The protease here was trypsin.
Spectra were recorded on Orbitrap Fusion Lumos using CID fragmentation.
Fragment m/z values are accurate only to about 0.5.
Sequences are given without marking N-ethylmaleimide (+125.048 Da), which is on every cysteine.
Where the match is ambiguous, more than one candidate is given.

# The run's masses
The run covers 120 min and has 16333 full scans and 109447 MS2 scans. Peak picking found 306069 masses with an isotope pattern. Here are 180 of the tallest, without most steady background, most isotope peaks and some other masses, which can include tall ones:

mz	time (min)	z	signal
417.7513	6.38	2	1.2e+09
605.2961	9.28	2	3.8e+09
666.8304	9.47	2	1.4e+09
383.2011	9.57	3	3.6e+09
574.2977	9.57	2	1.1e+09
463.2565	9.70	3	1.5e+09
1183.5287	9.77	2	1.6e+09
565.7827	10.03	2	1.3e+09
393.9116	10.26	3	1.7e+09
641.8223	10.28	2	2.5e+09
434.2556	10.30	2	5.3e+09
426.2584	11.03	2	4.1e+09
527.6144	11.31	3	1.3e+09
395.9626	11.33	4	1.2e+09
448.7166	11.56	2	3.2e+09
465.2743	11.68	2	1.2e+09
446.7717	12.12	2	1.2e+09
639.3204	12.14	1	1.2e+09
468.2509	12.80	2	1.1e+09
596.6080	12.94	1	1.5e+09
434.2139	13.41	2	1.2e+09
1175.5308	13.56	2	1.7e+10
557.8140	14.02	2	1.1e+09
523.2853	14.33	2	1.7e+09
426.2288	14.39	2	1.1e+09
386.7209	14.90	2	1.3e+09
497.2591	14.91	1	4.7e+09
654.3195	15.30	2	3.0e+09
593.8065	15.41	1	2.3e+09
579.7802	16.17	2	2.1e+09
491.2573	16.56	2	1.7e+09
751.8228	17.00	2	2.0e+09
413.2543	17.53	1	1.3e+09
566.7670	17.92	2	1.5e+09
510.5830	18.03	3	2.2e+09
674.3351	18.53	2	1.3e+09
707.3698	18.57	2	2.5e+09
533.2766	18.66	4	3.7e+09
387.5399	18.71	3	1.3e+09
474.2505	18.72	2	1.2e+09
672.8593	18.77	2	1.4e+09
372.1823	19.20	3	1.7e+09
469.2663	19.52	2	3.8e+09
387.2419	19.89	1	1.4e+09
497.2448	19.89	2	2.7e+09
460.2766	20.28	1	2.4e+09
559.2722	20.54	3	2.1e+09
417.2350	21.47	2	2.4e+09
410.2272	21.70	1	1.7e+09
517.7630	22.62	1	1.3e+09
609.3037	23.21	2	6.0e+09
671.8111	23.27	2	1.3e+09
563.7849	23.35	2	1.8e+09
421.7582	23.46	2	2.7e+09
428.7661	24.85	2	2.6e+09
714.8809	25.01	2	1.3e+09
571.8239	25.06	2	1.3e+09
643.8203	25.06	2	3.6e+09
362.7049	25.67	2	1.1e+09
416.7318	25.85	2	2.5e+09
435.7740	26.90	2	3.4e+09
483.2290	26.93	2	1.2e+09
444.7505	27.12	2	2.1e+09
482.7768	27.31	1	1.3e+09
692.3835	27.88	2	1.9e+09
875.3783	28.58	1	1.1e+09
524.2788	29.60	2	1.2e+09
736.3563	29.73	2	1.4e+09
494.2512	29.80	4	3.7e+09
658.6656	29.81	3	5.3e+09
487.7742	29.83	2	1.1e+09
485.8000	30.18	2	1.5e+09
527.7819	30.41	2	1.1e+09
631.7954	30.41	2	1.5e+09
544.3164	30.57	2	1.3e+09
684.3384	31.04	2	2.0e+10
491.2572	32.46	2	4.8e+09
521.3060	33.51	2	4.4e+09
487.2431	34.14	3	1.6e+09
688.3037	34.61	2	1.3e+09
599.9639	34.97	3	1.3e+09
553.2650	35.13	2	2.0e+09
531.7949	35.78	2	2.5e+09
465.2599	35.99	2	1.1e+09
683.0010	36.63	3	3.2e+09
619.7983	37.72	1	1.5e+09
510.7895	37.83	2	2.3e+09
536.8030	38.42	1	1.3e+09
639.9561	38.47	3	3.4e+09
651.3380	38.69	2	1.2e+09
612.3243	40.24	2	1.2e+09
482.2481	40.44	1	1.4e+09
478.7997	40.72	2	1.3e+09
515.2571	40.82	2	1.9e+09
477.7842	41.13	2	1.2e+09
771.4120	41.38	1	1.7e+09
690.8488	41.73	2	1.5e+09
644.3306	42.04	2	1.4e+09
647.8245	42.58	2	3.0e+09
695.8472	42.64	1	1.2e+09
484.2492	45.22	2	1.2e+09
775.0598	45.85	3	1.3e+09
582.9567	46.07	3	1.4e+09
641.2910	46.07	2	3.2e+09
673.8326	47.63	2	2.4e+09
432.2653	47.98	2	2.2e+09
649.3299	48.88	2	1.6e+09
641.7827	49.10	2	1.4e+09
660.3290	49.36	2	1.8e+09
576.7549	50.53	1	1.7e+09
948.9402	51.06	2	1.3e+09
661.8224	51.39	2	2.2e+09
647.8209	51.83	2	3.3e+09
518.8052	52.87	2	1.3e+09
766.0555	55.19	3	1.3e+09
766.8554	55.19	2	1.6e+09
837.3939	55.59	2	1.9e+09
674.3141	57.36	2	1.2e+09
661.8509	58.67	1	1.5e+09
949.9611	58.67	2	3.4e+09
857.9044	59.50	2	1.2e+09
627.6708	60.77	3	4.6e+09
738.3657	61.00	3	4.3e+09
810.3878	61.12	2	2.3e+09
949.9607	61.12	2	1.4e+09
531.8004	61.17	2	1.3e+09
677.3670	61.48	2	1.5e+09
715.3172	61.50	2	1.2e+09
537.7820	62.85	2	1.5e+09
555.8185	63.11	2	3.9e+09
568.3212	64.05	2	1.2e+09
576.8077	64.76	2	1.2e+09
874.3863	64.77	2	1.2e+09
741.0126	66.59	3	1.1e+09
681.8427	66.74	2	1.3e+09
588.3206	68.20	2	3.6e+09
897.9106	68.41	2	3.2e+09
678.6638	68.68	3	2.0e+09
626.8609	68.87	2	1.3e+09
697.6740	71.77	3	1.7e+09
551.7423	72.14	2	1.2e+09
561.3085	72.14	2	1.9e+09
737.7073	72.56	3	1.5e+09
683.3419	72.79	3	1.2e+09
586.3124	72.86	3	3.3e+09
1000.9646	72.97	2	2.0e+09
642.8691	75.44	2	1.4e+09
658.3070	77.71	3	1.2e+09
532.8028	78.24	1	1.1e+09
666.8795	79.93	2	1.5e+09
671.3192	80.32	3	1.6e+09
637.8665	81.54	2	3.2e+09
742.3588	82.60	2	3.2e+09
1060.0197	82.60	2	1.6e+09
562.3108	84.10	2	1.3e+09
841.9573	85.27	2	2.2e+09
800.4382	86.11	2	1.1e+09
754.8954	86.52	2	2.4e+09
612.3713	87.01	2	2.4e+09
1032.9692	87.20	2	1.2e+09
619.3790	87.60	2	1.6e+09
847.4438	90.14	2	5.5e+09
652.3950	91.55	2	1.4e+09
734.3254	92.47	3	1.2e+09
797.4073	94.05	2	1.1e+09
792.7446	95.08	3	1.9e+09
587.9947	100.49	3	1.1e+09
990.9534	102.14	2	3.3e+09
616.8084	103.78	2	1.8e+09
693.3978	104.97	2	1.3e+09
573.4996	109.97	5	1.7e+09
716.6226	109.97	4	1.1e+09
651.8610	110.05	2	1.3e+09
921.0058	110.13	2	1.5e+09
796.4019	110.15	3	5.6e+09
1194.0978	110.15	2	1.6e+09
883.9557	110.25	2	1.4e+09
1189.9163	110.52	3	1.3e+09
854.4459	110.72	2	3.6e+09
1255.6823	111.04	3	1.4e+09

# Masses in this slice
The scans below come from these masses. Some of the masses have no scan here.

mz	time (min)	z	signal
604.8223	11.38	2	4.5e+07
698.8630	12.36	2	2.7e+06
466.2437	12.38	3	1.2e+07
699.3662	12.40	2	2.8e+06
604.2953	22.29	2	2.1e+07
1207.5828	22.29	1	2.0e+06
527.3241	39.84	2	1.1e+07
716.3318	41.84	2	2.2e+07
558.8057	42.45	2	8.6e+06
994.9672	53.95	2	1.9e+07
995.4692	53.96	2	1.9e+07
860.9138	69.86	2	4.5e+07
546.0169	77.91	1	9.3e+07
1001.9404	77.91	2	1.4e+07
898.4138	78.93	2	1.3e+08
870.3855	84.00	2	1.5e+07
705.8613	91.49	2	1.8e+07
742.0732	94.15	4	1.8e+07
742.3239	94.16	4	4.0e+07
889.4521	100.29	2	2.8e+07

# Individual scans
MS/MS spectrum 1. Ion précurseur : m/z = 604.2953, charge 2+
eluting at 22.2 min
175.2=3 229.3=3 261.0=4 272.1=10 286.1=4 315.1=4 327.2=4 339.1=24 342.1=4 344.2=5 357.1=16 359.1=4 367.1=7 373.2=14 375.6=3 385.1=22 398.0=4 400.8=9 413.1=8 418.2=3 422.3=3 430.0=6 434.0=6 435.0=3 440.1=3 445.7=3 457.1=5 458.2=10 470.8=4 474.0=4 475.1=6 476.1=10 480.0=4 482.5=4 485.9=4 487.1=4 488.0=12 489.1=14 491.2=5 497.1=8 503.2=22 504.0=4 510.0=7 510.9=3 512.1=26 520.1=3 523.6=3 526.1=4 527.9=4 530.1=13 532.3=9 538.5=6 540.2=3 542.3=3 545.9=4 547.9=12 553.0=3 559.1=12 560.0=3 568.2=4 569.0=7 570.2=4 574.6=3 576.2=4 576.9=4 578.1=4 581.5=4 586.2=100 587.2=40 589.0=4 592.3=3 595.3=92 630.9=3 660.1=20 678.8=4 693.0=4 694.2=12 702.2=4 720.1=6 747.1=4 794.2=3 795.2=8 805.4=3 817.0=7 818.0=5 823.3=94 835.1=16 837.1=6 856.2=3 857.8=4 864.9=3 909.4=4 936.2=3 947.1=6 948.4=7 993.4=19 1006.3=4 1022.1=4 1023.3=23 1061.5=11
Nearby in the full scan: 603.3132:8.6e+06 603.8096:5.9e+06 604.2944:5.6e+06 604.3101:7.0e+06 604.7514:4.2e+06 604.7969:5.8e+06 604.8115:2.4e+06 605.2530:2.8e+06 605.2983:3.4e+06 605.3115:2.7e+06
Suggested sequence: VDGIYTADPEK
Estimated confidence: 99%
Peak identities: b3 at 272.1, a4 at 357.1, b4-H2O at 367.1, y3 at 373.2, b4 at 385.1, y4 at 488.0, b5-H2O at 530.1, y5 at 559.1, y5+i at 560.0, precursor-H2O^2 at 595.3, y6 at 660.1, b7-H2O at 702.2, y7 at 823.3, b8 at 835.1, y9 at 993.4, b10 at 1061.5

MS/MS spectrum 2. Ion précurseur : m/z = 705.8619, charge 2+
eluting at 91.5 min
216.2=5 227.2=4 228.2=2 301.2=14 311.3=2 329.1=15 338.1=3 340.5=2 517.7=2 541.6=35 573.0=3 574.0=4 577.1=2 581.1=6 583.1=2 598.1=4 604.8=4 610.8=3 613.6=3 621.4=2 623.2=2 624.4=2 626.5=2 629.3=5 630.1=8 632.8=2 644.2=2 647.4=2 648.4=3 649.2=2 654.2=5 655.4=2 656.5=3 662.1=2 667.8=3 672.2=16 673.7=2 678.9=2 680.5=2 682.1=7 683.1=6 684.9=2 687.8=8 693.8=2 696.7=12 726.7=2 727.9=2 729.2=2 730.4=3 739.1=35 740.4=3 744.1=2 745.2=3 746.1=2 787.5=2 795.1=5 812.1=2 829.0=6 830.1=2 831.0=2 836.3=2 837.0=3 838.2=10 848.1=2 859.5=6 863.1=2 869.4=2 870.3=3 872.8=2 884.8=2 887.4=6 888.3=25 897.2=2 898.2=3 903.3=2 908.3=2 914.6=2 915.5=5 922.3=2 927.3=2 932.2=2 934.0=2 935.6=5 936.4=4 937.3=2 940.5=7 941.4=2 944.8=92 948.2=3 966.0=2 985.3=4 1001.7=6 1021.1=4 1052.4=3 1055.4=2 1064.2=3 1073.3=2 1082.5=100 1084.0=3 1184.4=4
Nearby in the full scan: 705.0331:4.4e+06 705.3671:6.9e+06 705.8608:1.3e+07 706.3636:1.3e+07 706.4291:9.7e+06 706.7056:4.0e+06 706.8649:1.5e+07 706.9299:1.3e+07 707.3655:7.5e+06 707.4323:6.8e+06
Suggested sequence: TGGLPFVGTGWYR
Estimated confidence: 99%
Peak identities: a4 at 301.2, b4 at 329.1, y2 at 338.1, y9^2 at 541.6, y4 at 581.1, b7-H2O at 654.2, b7 at 672.2, y5 at 682.1, precursor-H2O^2 at 696.7, b8 at 729.2, y6 at 739.1, y7 at 838.2, b10 at 887.4, y8 at 985.3, b11 at 1073.3, y9 at 1082.5

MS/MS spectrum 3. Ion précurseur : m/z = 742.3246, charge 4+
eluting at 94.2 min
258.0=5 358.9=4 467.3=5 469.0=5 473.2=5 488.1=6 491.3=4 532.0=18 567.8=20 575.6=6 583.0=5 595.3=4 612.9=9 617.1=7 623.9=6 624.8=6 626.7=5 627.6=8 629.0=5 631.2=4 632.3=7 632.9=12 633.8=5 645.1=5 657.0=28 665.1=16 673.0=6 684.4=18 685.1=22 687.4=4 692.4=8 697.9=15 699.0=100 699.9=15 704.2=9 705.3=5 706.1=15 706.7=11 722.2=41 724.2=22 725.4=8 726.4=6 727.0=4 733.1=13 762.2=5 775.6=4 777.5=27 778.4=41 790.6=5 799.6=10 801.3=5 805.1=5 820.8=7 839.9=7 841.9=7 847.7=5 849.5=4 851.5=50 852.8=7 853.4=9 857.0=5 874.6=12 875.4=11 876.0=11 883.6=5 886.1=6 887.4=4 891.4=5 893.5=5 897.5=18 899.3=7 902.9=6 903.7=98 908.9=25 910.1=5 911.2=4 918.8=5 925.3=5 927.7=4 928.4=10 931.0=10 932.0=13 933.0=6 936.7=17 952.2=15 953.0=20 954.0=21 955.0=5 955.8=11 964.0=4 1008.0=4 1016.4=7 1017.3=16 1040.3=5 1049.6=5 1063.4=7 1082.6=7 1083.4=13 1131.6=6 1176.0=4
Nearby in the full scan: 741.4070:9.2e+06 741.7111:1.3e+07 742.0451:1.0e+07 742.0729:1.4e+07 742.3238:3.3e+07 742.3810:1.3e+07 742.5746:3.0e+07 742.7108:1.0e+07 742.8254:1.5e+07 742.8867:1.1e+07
Suggested sequence: TGVPHFYMESDFWDDRDYSEEALR isolated at M+1
Estimated confidence: 99%
Peak identities: b9^2 at 532.0, b11^2 at 632.9, y11^2 at 685.1, y6 at 704.2, y6+i at 705.3, b12^2 at 706.7, y17^3 at 722.2, b13^2 at 799.6, y13^2 at 851.5, b14^2 at 857.0, y21^3 at 903.7, y14^2 at 908.9, y22^3 at 936.7, y16^2 at 1017.3, y17^2 at 1082.6

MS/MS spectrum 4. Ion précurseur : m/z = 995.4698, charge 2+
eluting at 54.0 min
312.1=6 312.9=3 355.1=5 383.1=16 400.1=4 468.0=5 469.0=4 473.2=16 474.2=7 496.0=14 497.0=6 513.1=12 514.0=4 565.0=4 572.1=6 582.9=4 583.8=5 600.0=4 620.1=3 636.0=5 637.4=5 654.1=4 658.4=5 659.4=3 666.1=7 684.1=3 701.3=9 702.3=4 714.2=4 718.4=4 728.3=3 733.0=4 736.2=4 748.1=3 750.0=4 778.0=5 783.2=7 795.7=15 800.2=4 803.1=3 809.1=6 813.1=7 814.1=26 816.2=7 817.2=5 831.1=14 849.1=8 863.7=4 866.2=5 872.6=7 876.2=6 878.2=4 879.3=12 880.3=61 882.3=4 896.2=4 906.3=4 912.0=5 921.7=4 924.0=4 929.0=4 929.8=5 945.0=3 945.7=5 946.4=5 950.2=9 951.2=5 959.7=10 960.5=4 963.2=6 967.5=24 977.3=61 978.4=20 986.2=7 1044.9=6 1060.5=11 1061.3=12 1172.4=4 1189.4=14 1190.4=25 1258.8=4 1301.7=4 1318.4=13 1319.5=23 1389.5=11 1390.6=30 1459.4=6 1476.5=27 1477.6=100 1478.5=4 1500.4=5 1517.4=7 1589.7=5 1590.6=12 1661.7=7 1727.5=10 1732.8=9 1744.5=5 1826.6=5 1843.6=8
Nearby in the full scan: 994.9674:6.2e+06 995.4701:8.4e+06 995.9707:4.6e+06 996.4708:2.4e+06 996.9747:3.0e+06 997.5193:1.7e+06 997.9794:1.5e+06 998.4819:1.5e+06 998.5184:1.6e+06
Suggested sequence: QEAAISAEEDEDEVNIVK isolated at M+1
Estimated confidence: 75%
Other candidates: QEAAISAEEDEDEVN(+0.98)IVK, 25%
Peak identities for the first candidate: b3-NH3 at 312.1, b4-NH3 at 383.1, b4 at 400.1, y4 at 473.2, y4+i at 474.2, b5-NH3 at 496.0, b5-NH3+i at 497.0, b5 at 513.1, b5+i at 514.0, b6 at 600.0, b7-NH3 at 654.1, y6 at 701.3, y6+i at 702.3, b8-NH3 at 783.2, y14^2 at 795.7, b8 at 800.2, y7 at 816.2, y15^2 at 831.1, y16^2 at 866.2, y9 at 1060.5, y10-NH3 at 1172.4, y10 at 1189.4, y11 at 1318.4, y12 at 1389.5, y13-NH3 at 1459.4, y13 at 1476.5, y14 at 1589.7, y17-NH3 at 1843.6

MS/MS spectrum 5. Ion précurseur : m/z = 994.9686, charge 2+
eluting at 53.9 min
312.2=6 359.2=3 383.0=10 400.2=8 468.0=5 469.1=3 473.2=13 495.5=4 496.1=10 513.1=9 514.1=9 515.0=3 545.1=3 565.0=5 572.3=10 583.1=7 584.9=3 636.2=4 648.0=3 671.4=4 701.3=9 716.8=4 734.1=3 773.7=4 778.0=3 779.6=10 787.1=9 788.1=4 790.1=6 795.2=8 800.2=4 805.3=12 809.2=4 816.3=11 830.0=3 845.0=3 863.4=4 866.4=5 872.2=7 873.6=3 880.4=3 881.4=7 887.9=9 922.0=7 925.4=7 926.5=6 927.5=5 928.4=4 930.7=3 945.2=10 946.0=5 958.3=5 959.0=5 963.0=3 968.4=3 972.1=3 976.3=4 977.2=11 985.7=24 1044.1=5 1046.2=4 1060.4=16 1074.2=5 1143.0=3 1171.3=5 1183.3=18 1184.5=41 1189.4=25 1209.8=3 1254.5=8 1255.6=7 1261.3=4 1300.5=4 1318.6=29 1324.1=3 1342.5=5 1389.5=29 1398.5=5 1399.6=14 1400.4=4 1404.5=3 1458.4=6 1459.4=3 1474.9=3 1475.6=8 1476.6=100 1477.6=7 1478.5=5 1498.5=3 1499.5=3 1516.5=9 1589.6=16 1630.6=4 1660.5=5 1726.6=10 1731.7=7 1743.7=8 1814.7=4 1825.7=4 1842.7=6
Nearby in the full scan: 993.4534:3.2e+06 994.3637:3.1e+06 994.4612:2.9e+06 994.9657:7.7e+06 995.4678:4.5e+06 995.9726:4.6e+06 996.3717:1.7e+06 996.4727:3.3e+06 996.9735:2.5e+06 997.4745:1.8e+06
Suggested sequence: QEAAISAEEDEDEVNIVK
Estimated confidence: 99%
Peak identities: y3 at 359.2, b4-NH3 at 383.0, b4 at 400.2, y4 at 473.2, b5-NH3 at 496.1, b5 at 513.1, y5 at 572.3, b6-NH3 at 583.1, y6 at 701.3, y14^2 at 795.2, b8 at 800.2, y7 at 816.3, y16^2 at 866.4, y8 at 945.2, precursor-H2O^2 at 985.7, y9 at 1060.4, y10 at 1189.4, y11-H2O at 1300.5, y11 at 1318.6, y12 at 1389.5, y13-H2O at 1458.4, y13-H2O+i at 1459.4, y13 at 1476.6, y13+i at 1477.6, b14-H2O at 1498.5, b14 at 1516.5, y14 at 1589.6, b15 at 1630.6, b16-NH3 at 1726.6, y16 at 1731.7, b16 at 1743.7, a17 at 1814.7, b17-NH3 at 1825.7, b17 at 1842.7

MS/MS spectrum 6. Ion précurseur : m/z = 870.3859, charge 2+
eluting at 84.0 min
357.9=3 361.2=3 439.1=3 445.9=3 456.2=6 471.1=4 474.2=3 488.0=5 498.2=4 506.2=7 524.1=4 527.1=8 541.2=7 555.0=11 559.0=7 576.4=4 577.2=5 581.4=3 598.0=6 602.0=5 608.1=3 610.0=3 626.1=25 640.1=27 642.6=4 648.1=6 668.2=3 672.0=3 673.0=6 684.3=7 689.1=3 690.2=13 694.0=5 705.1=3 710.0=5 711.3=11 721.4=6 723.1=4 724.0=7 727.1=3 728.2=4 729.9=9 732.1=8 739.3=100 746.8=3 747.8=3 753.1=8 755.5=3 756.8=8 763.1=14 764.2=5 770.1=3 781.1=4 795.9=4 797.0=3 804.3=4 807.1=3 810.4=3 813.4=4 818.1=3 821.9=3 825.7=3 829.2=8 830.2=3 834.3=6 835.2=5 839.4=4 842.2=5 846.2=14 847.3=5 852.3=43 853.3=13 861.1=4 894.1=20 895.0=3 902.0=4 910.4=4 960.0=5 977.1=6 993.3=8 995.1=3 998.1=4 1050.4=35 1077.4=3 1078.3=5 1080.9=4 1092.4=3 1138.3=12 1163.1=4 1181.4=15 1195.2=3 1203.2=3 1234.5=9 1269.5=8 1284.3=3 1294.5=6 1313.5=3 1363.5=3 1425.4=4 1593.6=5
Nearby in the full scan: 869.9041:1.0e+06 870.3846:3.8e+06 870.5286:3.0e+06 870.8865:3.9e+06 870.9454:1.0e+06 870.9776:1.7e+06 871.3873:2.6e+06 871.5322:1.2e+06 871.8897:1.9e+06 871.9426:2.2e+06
Suggested sequence: NAEMLMGVMDAAEETK
Estimated confidence: 99%
Peak identities: b4 at 445.9, y4 at 506.2, b5-H2O at 541.2, y5 at 577.2, b6-NH3 at 673.0, b6 at 690.2, y7 at 763.1, y7+i at 764.2, b8-NH3 at 829.2, b8-NH3+i at 830.2, b8 at 846.2, b8+i at 847.3, y8 at 894.1, y8+i at 895.0, y9 at 993.3, y10 at 1050.4, b10 at 1092.4, y11 at 1181.4, b12 at 1234.5, y12 at 1294.5, b13 at 1363.5, y13 at 1425.4, b15 at 1593.6

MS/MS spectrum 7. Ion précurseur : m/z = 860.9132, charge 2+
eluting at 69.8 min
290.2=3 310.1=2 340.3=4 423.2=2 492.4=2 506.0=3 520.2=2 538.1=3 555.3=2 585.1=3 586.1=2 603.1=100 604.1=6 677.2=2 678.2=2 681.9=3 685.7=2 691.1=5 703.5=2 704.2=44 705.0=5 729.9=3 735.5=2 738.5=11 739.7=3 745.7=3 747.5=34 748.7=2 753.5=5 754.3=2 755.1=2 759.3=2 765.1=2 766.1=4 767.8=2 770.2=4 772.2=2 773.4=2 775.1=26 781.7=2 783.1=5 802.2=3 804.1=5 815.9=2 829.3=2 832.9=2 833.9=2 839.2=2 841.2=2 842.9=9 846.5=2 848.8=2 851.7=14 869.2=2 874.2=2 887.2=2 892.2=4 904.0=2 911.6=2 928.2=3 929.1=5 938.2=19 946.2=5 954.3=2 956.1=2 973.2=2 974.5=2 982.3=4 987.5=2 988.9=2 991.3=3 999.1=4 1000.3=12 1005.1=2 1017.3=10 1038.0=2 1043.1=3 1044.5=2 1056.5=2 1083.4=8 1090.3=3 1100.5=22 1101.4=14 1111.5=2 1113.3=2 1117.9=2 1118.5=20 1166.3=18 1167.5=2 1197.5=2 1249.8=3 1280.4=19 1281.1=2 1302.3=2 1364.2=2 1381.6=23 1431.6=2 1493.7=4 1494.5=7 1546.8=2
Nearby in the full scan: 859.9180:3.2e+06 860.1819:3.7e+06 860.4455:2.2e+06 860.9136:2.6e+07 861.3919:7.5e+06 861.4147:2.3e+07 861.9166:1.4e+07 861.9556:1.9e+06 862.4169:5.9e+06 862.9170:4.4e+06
Suggested sequence: LLLTNCYATPSEDR
Estimated confidence: 99%
Peak identities: b4-H2O at 423.2, y4 at 506.0, b5-NH3 at 538.1, y5-H2O at 585.1, y5 at 603.1, y5+i at 604.1, y11^2 at 691.1, y6 at 704.2, y6+i at 705.0, y12^2 at 747.5, b6-H2O at 765.1, y7 at 775.1, precursor-H2O^2 at 851.7, y8 at 938.2, b7 at 946.2, b8-NH3 at 1000.3, b8 at 1017.3, b9-H2O at 1100.5, b9-H2O+i at 1101.4, b9 at 1118.5, y9 at 1166.3, y10 at 1280.4, b11 at 1302.3, y11 at 1381.6, y12 at 1494.5

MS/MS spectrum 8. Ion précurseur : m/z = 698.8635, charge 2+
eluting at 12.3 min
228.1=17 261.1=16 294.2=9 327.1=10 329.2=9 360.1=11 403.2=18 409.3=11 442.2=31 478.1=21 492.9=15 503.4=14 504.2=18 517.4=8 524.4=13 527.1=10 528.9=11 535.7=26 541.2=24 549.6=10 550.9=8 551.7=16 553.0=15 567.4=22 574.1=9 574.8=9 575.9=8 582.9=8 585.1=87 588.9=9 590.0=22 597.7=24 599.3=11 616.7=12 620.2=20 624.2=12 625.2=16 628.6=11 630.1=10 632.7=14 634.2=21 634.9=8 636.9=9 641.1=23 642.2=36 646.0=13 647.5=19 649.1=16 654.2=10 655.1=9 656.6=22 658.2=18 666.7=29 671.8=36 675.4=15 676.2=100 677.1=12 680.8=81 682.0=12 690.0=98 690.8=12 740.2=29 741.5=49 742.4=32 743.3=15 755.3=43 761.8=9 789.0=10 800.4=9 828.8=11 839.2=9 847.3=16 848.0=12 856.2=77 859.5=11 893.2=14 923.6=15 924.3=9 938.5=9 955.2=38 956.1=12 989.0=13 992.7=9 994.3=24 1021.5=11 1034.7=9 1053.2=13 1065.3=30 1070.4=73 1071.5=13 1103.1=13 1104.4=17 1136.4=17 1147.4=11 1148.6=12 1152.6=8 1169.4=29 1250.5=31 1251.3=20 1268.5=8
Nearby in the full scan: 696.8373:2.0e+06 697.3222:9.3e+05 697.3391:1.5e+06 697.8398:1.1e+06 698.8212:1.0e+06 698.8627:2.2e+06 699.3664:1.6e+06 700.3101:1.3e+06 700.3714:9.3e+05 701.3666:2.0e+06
Suggested sequence: LNVDVTNHTAANK
Estimated confidence: 99%
Peak identities: b2 at 228.1, y2 at 261.1, b3 at 327.1, y4 at 403.2, b4 at 442.2, y9^2 at 478.1, y5 at 504.2, y10^2 at 535.7, b5 at 541.2, y11^2 at 585.1, b6-H2O at 624.2, b6-NH3 at 625.2, b6 at 642.2, precursor-H2O^2 at 690.0, y7 at 755.3, y8 at 856.2, y9 at 955.2, y9+i at 956.1, b9 at 994.3, y10 at 1070.4, y10+i at 1071.5, b11 at 1136.4, y11 at 1169.4, b12 at 1250.5, b12+i at 1251.3

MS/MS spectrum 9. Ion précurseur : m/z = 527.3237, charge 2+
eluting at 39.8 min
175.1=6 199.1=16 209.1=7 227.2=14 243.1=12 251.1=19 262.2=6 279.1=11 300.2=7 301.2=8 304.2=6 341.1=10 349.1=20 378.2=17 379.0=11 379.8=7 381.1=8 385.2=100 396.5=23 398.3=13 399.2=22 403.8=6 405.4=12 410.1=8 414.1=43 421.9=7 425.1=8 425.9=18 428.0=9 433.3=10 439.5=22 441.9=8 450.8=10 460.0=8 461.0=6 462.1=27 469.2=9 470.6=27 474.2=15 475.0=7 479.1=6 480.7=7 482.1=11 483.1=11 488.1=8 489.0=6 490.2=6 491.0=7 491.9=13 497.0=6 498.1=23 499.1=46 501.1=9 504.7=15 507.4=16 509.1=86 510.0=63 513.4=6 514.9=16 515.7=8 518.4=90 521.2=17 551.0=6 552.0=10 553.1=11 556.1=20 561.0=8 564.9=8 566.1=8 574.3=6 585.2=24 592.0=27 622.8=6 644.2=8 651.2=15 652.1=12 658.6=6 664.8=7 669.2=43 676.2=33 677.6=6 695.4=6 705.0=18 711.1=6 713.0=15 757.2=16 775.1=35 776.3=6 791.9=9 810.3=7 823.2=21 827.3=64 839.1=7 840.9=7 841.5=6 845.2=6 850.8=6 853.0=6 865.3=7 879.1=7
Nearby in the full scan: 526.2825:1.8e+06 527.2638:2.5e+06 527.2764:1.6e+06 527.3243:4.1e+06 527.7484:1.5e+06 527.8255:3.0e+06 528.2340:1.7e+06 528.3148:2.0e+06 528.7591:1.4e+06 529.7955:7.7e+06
Suggested sequence: LINQSIPIR
Estimated confidence: 99%
Peak identities: y1 at 175.1, a2 at 199.1, b2-H2O at 209.1, b3 at 341.1, y3 at 385.2, y7^2 at 414.1, b4 at 469.2, y4 at 498.1, precursor-H2O^2 at 518.4, b5 at 556.1, y5 at 585.2, b6-H2O at 651.2, b6 at 669.2, y7-NH3 at 810.3, y7 at 827.3

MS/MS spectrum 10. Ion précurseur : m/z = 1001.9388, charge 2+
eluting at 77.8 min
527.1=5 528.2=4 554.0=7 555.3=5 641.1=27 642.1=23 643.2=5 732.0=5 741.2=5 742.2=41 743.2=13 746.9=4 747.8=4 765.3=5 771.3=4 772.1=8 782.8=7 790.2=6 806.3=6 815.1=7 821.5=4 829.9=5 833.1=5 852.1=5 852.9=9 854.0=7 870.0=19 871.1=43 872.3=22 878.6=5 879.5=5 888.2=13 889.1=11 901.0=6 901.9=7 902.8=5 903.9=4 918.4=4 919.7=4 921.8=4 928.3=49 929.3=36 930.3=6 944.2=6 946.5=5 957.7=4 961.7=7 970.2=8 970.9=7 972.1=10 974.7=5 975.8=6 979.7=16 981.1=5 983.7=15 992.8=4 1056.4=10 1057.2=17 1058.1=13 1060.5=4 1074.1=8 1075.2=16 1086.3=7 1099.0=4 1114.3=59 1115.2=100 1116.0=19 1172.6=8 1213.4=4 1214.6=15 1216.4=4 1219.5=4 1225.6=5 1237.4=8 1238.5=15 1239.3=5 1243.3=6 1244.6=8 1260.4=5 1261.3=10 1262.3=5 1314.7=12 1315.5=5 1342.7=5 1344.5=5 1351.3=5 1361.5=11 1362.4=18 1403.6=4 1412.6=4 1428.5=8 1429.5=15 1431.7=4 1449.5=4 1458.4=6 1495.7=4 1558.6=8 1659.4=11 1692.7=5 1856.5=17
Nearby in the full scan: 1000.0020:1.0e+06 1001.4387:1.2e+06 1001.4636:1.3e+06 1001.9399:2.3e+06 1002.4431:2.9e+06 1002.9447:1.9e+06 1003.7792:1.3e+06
Suggested sequence: DENSKDTVWWTSDEYK
Estimated confidence: 99%
Peak identities: y4 at 554.0, y5 at 641.1, y6 at 742.2, y6+i at 743.2, b7-H2O at 772.1, b7 at 790.2, y7 at 928.3, y7+i at 929.3, y15^2 at 944.2, precursor-H2O^2 at 992.8, b9-H2O at 1057.2, b9-H2O+i at 1058.1, b9 at 1075.2, y8 at 1114.3, y9 at 1213.4, b10-H2O at 1243.3, b10 at 1261.3, b10+i at 1262.3, b11-H2O at 1344.5, b11 at 1362.4, y11 at 1429.5, b12 at 1449.5, b15 at 1856.5

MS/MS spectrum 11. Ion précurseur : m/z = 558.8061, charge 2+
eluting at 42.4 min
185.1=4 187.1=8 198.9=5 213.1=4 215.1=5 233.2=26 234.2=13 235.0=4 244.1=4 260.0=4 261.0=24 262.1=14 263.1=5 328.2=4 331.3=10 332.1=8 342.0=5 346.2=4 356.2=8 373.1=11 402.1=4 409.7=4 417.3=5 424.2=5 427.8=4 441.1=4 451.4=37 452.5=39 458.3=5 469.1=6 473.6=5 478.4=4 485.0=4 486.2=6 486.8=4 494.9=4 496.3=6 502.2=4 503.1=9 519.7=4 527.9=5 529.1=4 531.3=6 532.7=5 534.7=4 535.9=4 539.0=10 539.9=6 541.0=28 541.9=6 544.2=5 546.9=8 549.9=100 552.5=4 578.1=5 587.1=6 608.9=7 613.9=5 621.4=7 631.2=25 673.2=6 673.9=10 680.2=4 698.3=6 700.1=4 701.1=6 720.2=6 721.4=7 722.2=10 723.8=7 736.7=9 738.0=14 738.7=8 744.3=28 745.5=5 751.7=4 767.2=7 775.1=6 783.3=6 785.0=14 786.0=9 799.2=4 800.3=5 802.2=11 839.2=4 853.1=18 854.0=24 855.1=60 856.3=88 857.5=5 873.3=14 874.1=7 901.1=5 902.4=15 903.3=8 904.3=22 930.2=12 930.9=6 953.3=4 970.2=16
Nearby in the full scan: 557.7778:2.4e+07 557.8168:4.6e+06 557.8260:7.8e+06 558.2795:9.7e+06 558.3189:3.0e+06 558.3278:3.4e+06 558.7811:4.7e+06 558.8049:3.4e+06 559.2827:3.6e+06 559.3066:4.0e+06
Suggested sequence: WGEIQTAALK
Estimated confidence: 99%
Peak identities: b2 at 244.1, y2 at 260.0, y3 at 331.3, b3 at 373.1, y4 at 402.1, y5 at 503.1, precursor-H2O^2 at 549.9, y6 at 631.2, y7 at 744.3, y7+i at 745.5, b8-H2O at 839.2, y8-NH3 at 856.3, y8 at 873.3, y9 at 930.2, b9-NH3 at 953.3, b9 at 970.2

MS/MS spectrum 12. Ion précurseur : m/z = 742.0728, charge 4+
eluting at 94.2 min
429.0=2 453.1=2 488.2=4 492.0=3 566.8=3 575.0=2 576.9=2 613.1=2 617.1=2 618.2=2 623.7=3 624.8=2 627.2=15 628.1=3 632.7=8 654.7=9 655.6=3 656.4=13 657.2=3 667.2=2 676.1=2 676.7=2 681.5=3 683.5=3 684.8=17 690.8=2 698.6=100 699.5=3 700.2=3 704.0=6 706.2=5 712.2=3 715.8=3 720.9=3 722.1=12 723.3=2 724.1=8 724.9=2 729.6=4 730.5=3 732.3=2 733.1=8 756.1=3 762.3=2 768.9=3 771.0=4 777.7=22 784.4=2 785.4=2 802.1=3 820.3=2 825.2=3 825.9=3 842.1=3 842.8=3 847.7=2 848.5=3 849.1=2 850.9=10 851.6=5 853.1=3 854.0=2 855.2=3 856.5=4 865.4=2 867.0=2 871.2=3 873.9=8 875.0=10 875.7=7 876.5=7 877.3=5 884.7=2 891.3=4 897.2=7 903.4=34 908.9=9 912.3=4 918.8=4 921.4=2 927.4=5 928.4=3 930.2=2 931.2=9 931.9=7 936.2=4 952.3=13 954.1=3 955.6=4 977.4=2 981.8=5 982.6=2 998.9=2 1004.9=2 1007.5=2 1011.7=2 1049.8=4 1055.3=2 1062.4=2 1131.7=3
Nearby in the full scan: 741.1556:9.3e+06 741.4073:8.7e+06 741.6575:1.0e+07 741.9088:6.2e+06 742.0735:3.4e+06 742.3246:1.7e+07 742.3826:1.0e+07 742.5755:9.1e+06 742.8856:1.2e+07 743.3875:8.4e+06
Suggested sequence: TGVPHFYMESDFWDDRDYSEEALR
Estimated confidence: 99%
Peak identities: y10^2 at 627.2, y11^2 at 684.8, y17^3 at 722.1, y12^2 at 777.7, y21^3 at 903.4, y14^2 at 908.9, b23^3 at 931.2, y15^2 at 952.3, b9 at 1062.4

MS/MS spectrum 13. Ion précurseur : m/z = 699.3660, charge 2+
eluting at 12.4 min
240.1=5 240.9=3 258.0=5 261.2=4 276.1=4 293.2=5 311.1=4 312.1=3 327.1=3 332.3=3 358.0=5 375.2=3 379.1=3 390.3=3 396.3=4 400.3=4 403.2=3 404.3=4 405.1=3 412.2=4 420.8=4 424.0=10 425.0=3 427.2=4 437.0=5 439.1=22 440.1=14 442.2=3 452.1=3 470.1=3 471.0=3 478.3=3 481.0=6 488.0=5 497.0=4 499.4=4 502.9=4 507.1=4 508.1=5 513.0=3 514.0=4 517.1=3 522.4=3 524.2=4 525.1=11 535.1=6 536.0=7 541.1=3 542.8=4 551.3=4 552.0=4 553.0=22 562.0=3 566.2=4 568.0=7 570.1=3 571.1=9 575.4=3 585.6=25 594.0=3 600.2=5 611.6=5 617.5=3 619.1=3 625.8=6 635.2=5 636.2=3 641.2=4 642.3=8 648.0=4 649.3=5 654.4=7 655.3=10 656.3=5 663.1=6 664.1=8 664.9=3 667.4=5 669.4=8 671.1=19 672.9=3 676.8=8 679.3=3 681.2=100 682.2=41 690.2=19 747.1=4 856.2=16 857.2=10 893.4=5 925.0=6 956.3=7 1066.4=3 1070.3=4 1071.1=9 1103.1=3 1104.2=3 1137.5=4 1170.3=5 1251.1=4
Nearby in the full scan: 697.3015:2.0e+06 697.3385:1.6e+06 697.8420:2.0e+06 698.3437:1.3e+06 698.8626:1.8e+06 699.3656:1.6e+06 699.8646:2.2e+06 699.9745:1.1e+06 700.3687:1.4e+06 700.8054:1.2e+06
Suggested sequence: LNVDVTNHTAANK isolated at M+1
Estimated confidence: 98%
Peak identities: y2 at 261.2, b3 at 327.1, y3 at 332.3, y4 at 403.2, b4-H2O at 424.0, b4-H2O+i at 425.0, b4 at 442.2, y11^2 at 585.6, precursor-H2O^2 at 690.2, y8 at 856.2, y8+i at 857.2, b8 at 893.4

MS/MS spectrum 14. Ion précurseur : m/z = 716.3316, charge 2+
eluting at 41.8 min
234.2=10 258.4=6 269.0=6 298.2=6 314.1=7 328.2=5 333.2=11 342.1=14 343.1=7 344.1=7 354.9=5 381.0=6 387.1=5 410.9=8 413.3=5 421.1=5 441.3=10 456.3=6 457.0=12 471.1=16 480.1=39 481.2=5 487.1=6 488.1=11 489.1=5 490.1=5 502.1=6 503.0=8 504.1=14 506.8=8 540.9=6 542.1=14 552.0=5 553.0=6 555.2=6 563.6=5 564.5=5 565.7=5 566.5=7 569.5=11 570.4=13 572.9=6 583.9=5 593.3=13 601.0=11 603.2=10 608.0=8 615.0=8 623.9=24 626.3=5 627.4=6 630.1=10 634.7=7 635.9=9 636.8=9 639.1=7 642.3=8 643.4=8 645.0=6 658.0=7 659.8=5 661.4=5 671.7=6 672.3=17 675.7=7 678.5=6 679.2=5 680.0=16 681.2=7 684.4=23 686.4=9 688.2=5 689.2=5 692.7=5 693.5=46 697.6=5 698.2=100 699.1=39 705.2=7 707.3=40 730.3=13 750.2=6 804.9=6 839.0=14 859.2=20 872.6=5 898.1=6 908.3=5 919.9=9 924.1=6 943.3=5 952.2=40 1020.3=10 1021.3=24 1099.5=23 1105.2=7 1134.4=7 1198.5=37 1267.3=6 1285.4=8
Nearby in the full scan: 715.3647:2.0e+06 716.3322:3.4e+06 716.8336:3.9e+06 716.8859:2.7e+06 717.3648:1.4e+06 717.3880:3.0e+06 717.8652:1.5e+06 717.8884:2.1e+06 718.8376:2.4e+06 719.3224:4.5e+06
Suggested sequence: CNTEEHIFVSK
Estimated confidence: 99%
Peak identities: y2 at 234.2, y3 at 333.2, y4 at 480.1, y4+i at 481.2, y5 at 593.3, precursor-H2O^2 at 707.3, y6 at 730.3, b6 at 839.0, y7 at 859.2, b7 at 952.2, b8 at 1099.5, b9 at 1198.5, b10 at 1285.4

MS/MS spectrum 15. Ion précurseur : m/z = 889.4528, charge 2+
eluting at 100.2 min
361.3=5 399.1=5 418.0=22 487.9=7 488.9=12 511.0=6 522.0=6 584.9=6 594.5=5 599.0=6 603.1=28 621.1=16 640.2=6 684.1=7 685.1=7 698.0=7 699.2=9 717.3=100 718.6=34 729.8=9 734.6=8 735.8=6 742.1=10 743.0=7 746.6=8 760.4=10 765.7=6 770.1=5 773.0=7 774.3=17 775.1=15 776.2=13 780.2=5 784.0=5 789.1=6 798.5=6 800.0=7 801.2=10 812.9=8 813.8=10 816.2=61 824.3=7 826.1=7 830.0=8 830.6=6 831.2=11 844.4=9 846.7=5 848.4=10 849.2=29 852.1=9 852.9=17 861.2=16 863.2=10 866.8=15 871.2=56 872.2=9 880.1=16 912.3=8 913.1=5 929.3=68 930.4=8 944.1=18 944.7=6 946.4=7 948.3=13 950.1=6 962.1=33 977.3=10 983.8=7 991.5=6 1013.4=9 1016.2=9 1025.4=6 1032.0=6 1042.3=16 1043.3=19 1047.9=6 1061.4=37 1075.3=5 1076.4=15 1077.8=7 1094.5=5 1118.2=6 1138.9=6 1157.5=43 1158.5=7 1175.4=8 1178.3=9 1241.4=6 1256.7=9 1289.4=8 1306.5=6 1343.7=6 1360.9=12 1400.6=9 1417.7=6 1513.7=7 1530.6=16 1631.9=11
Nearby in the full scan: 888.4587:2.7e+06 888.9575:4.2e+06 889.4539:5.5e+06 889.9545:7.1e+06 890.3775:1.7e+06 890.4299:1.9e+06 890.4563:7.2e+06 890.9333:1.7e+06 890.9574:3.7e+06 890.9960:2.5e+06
Suggested sequence: DDFGSVDILVNNAGITK
Estimated confidence: 99%
Peak identities: y4 at 418.0, y5 at 488.9, b5 at 522.0, y6 or b6-H2O at 603.1, b6 at 621.1, y7-H2O at 699.2, y7 at 717.3, y15^2 at 774.3, y8 at 816.2, b8-H2O at 831.2, b8 at 849.2, precursor-H2O^2 at 880.1, y9-NH3 at 912.3, y9-NH3+i at 913.1, y9 at 929.3, y9+i at 930.4, b9 at 962.1, y10-NH3 at 1025.4, y10 at 1042.3, b10-H2O at 1043.3, b10 at 1061.4, y11 at 1157.5, y11+i at 1158.5, b11 at 1175.4, y12 at 1256.7, b12 at 1289.4, y13 at 1343.7, y14 at 1400.6, b14 at 1417.7, b15-NH3 at 1513.7, b15 at 1530.6

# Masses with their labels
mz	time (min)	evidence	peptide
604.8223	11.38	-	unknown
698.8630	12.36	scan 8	LNVDVTNHTAANK
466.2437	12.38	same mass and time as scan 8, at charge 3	LNVDVTNHTAANK
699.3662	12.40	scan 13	LNVDVTNHTAANK isolated at M+1
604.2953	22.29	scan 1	VDGIYTADPEK
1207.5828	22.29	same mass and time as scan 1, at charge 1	VDGIYTADPEK
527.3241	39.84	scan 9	LINQSIPIR
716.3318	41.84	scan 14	CNTEEHIFVSK
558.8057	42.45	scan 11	WGEIQTAALK
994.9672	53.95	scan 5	QEAAISAEEDEDEVNIVK
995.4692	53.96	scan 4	QEAAISAEEDEDEVNIVK isolated at M+1 (uncertain)
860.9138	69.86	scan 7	LLLTNCYATPSEDR
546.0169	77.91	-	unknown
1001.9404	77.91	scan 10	DENSKDTVWWTSDEYK
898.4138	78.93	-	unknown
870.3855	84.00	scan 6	NAEMLMGVMDAAEETK
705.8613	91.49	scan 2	TGGLPFVGTGWYR
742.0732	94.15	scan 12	TGVPHFYMESDFWDDRDYSEEALR
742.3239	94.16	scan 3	TGVPHFYMESDFWDDRDYSEEALR isolated at M+1
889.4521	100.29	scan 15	DDFGSVDILVNNAGITK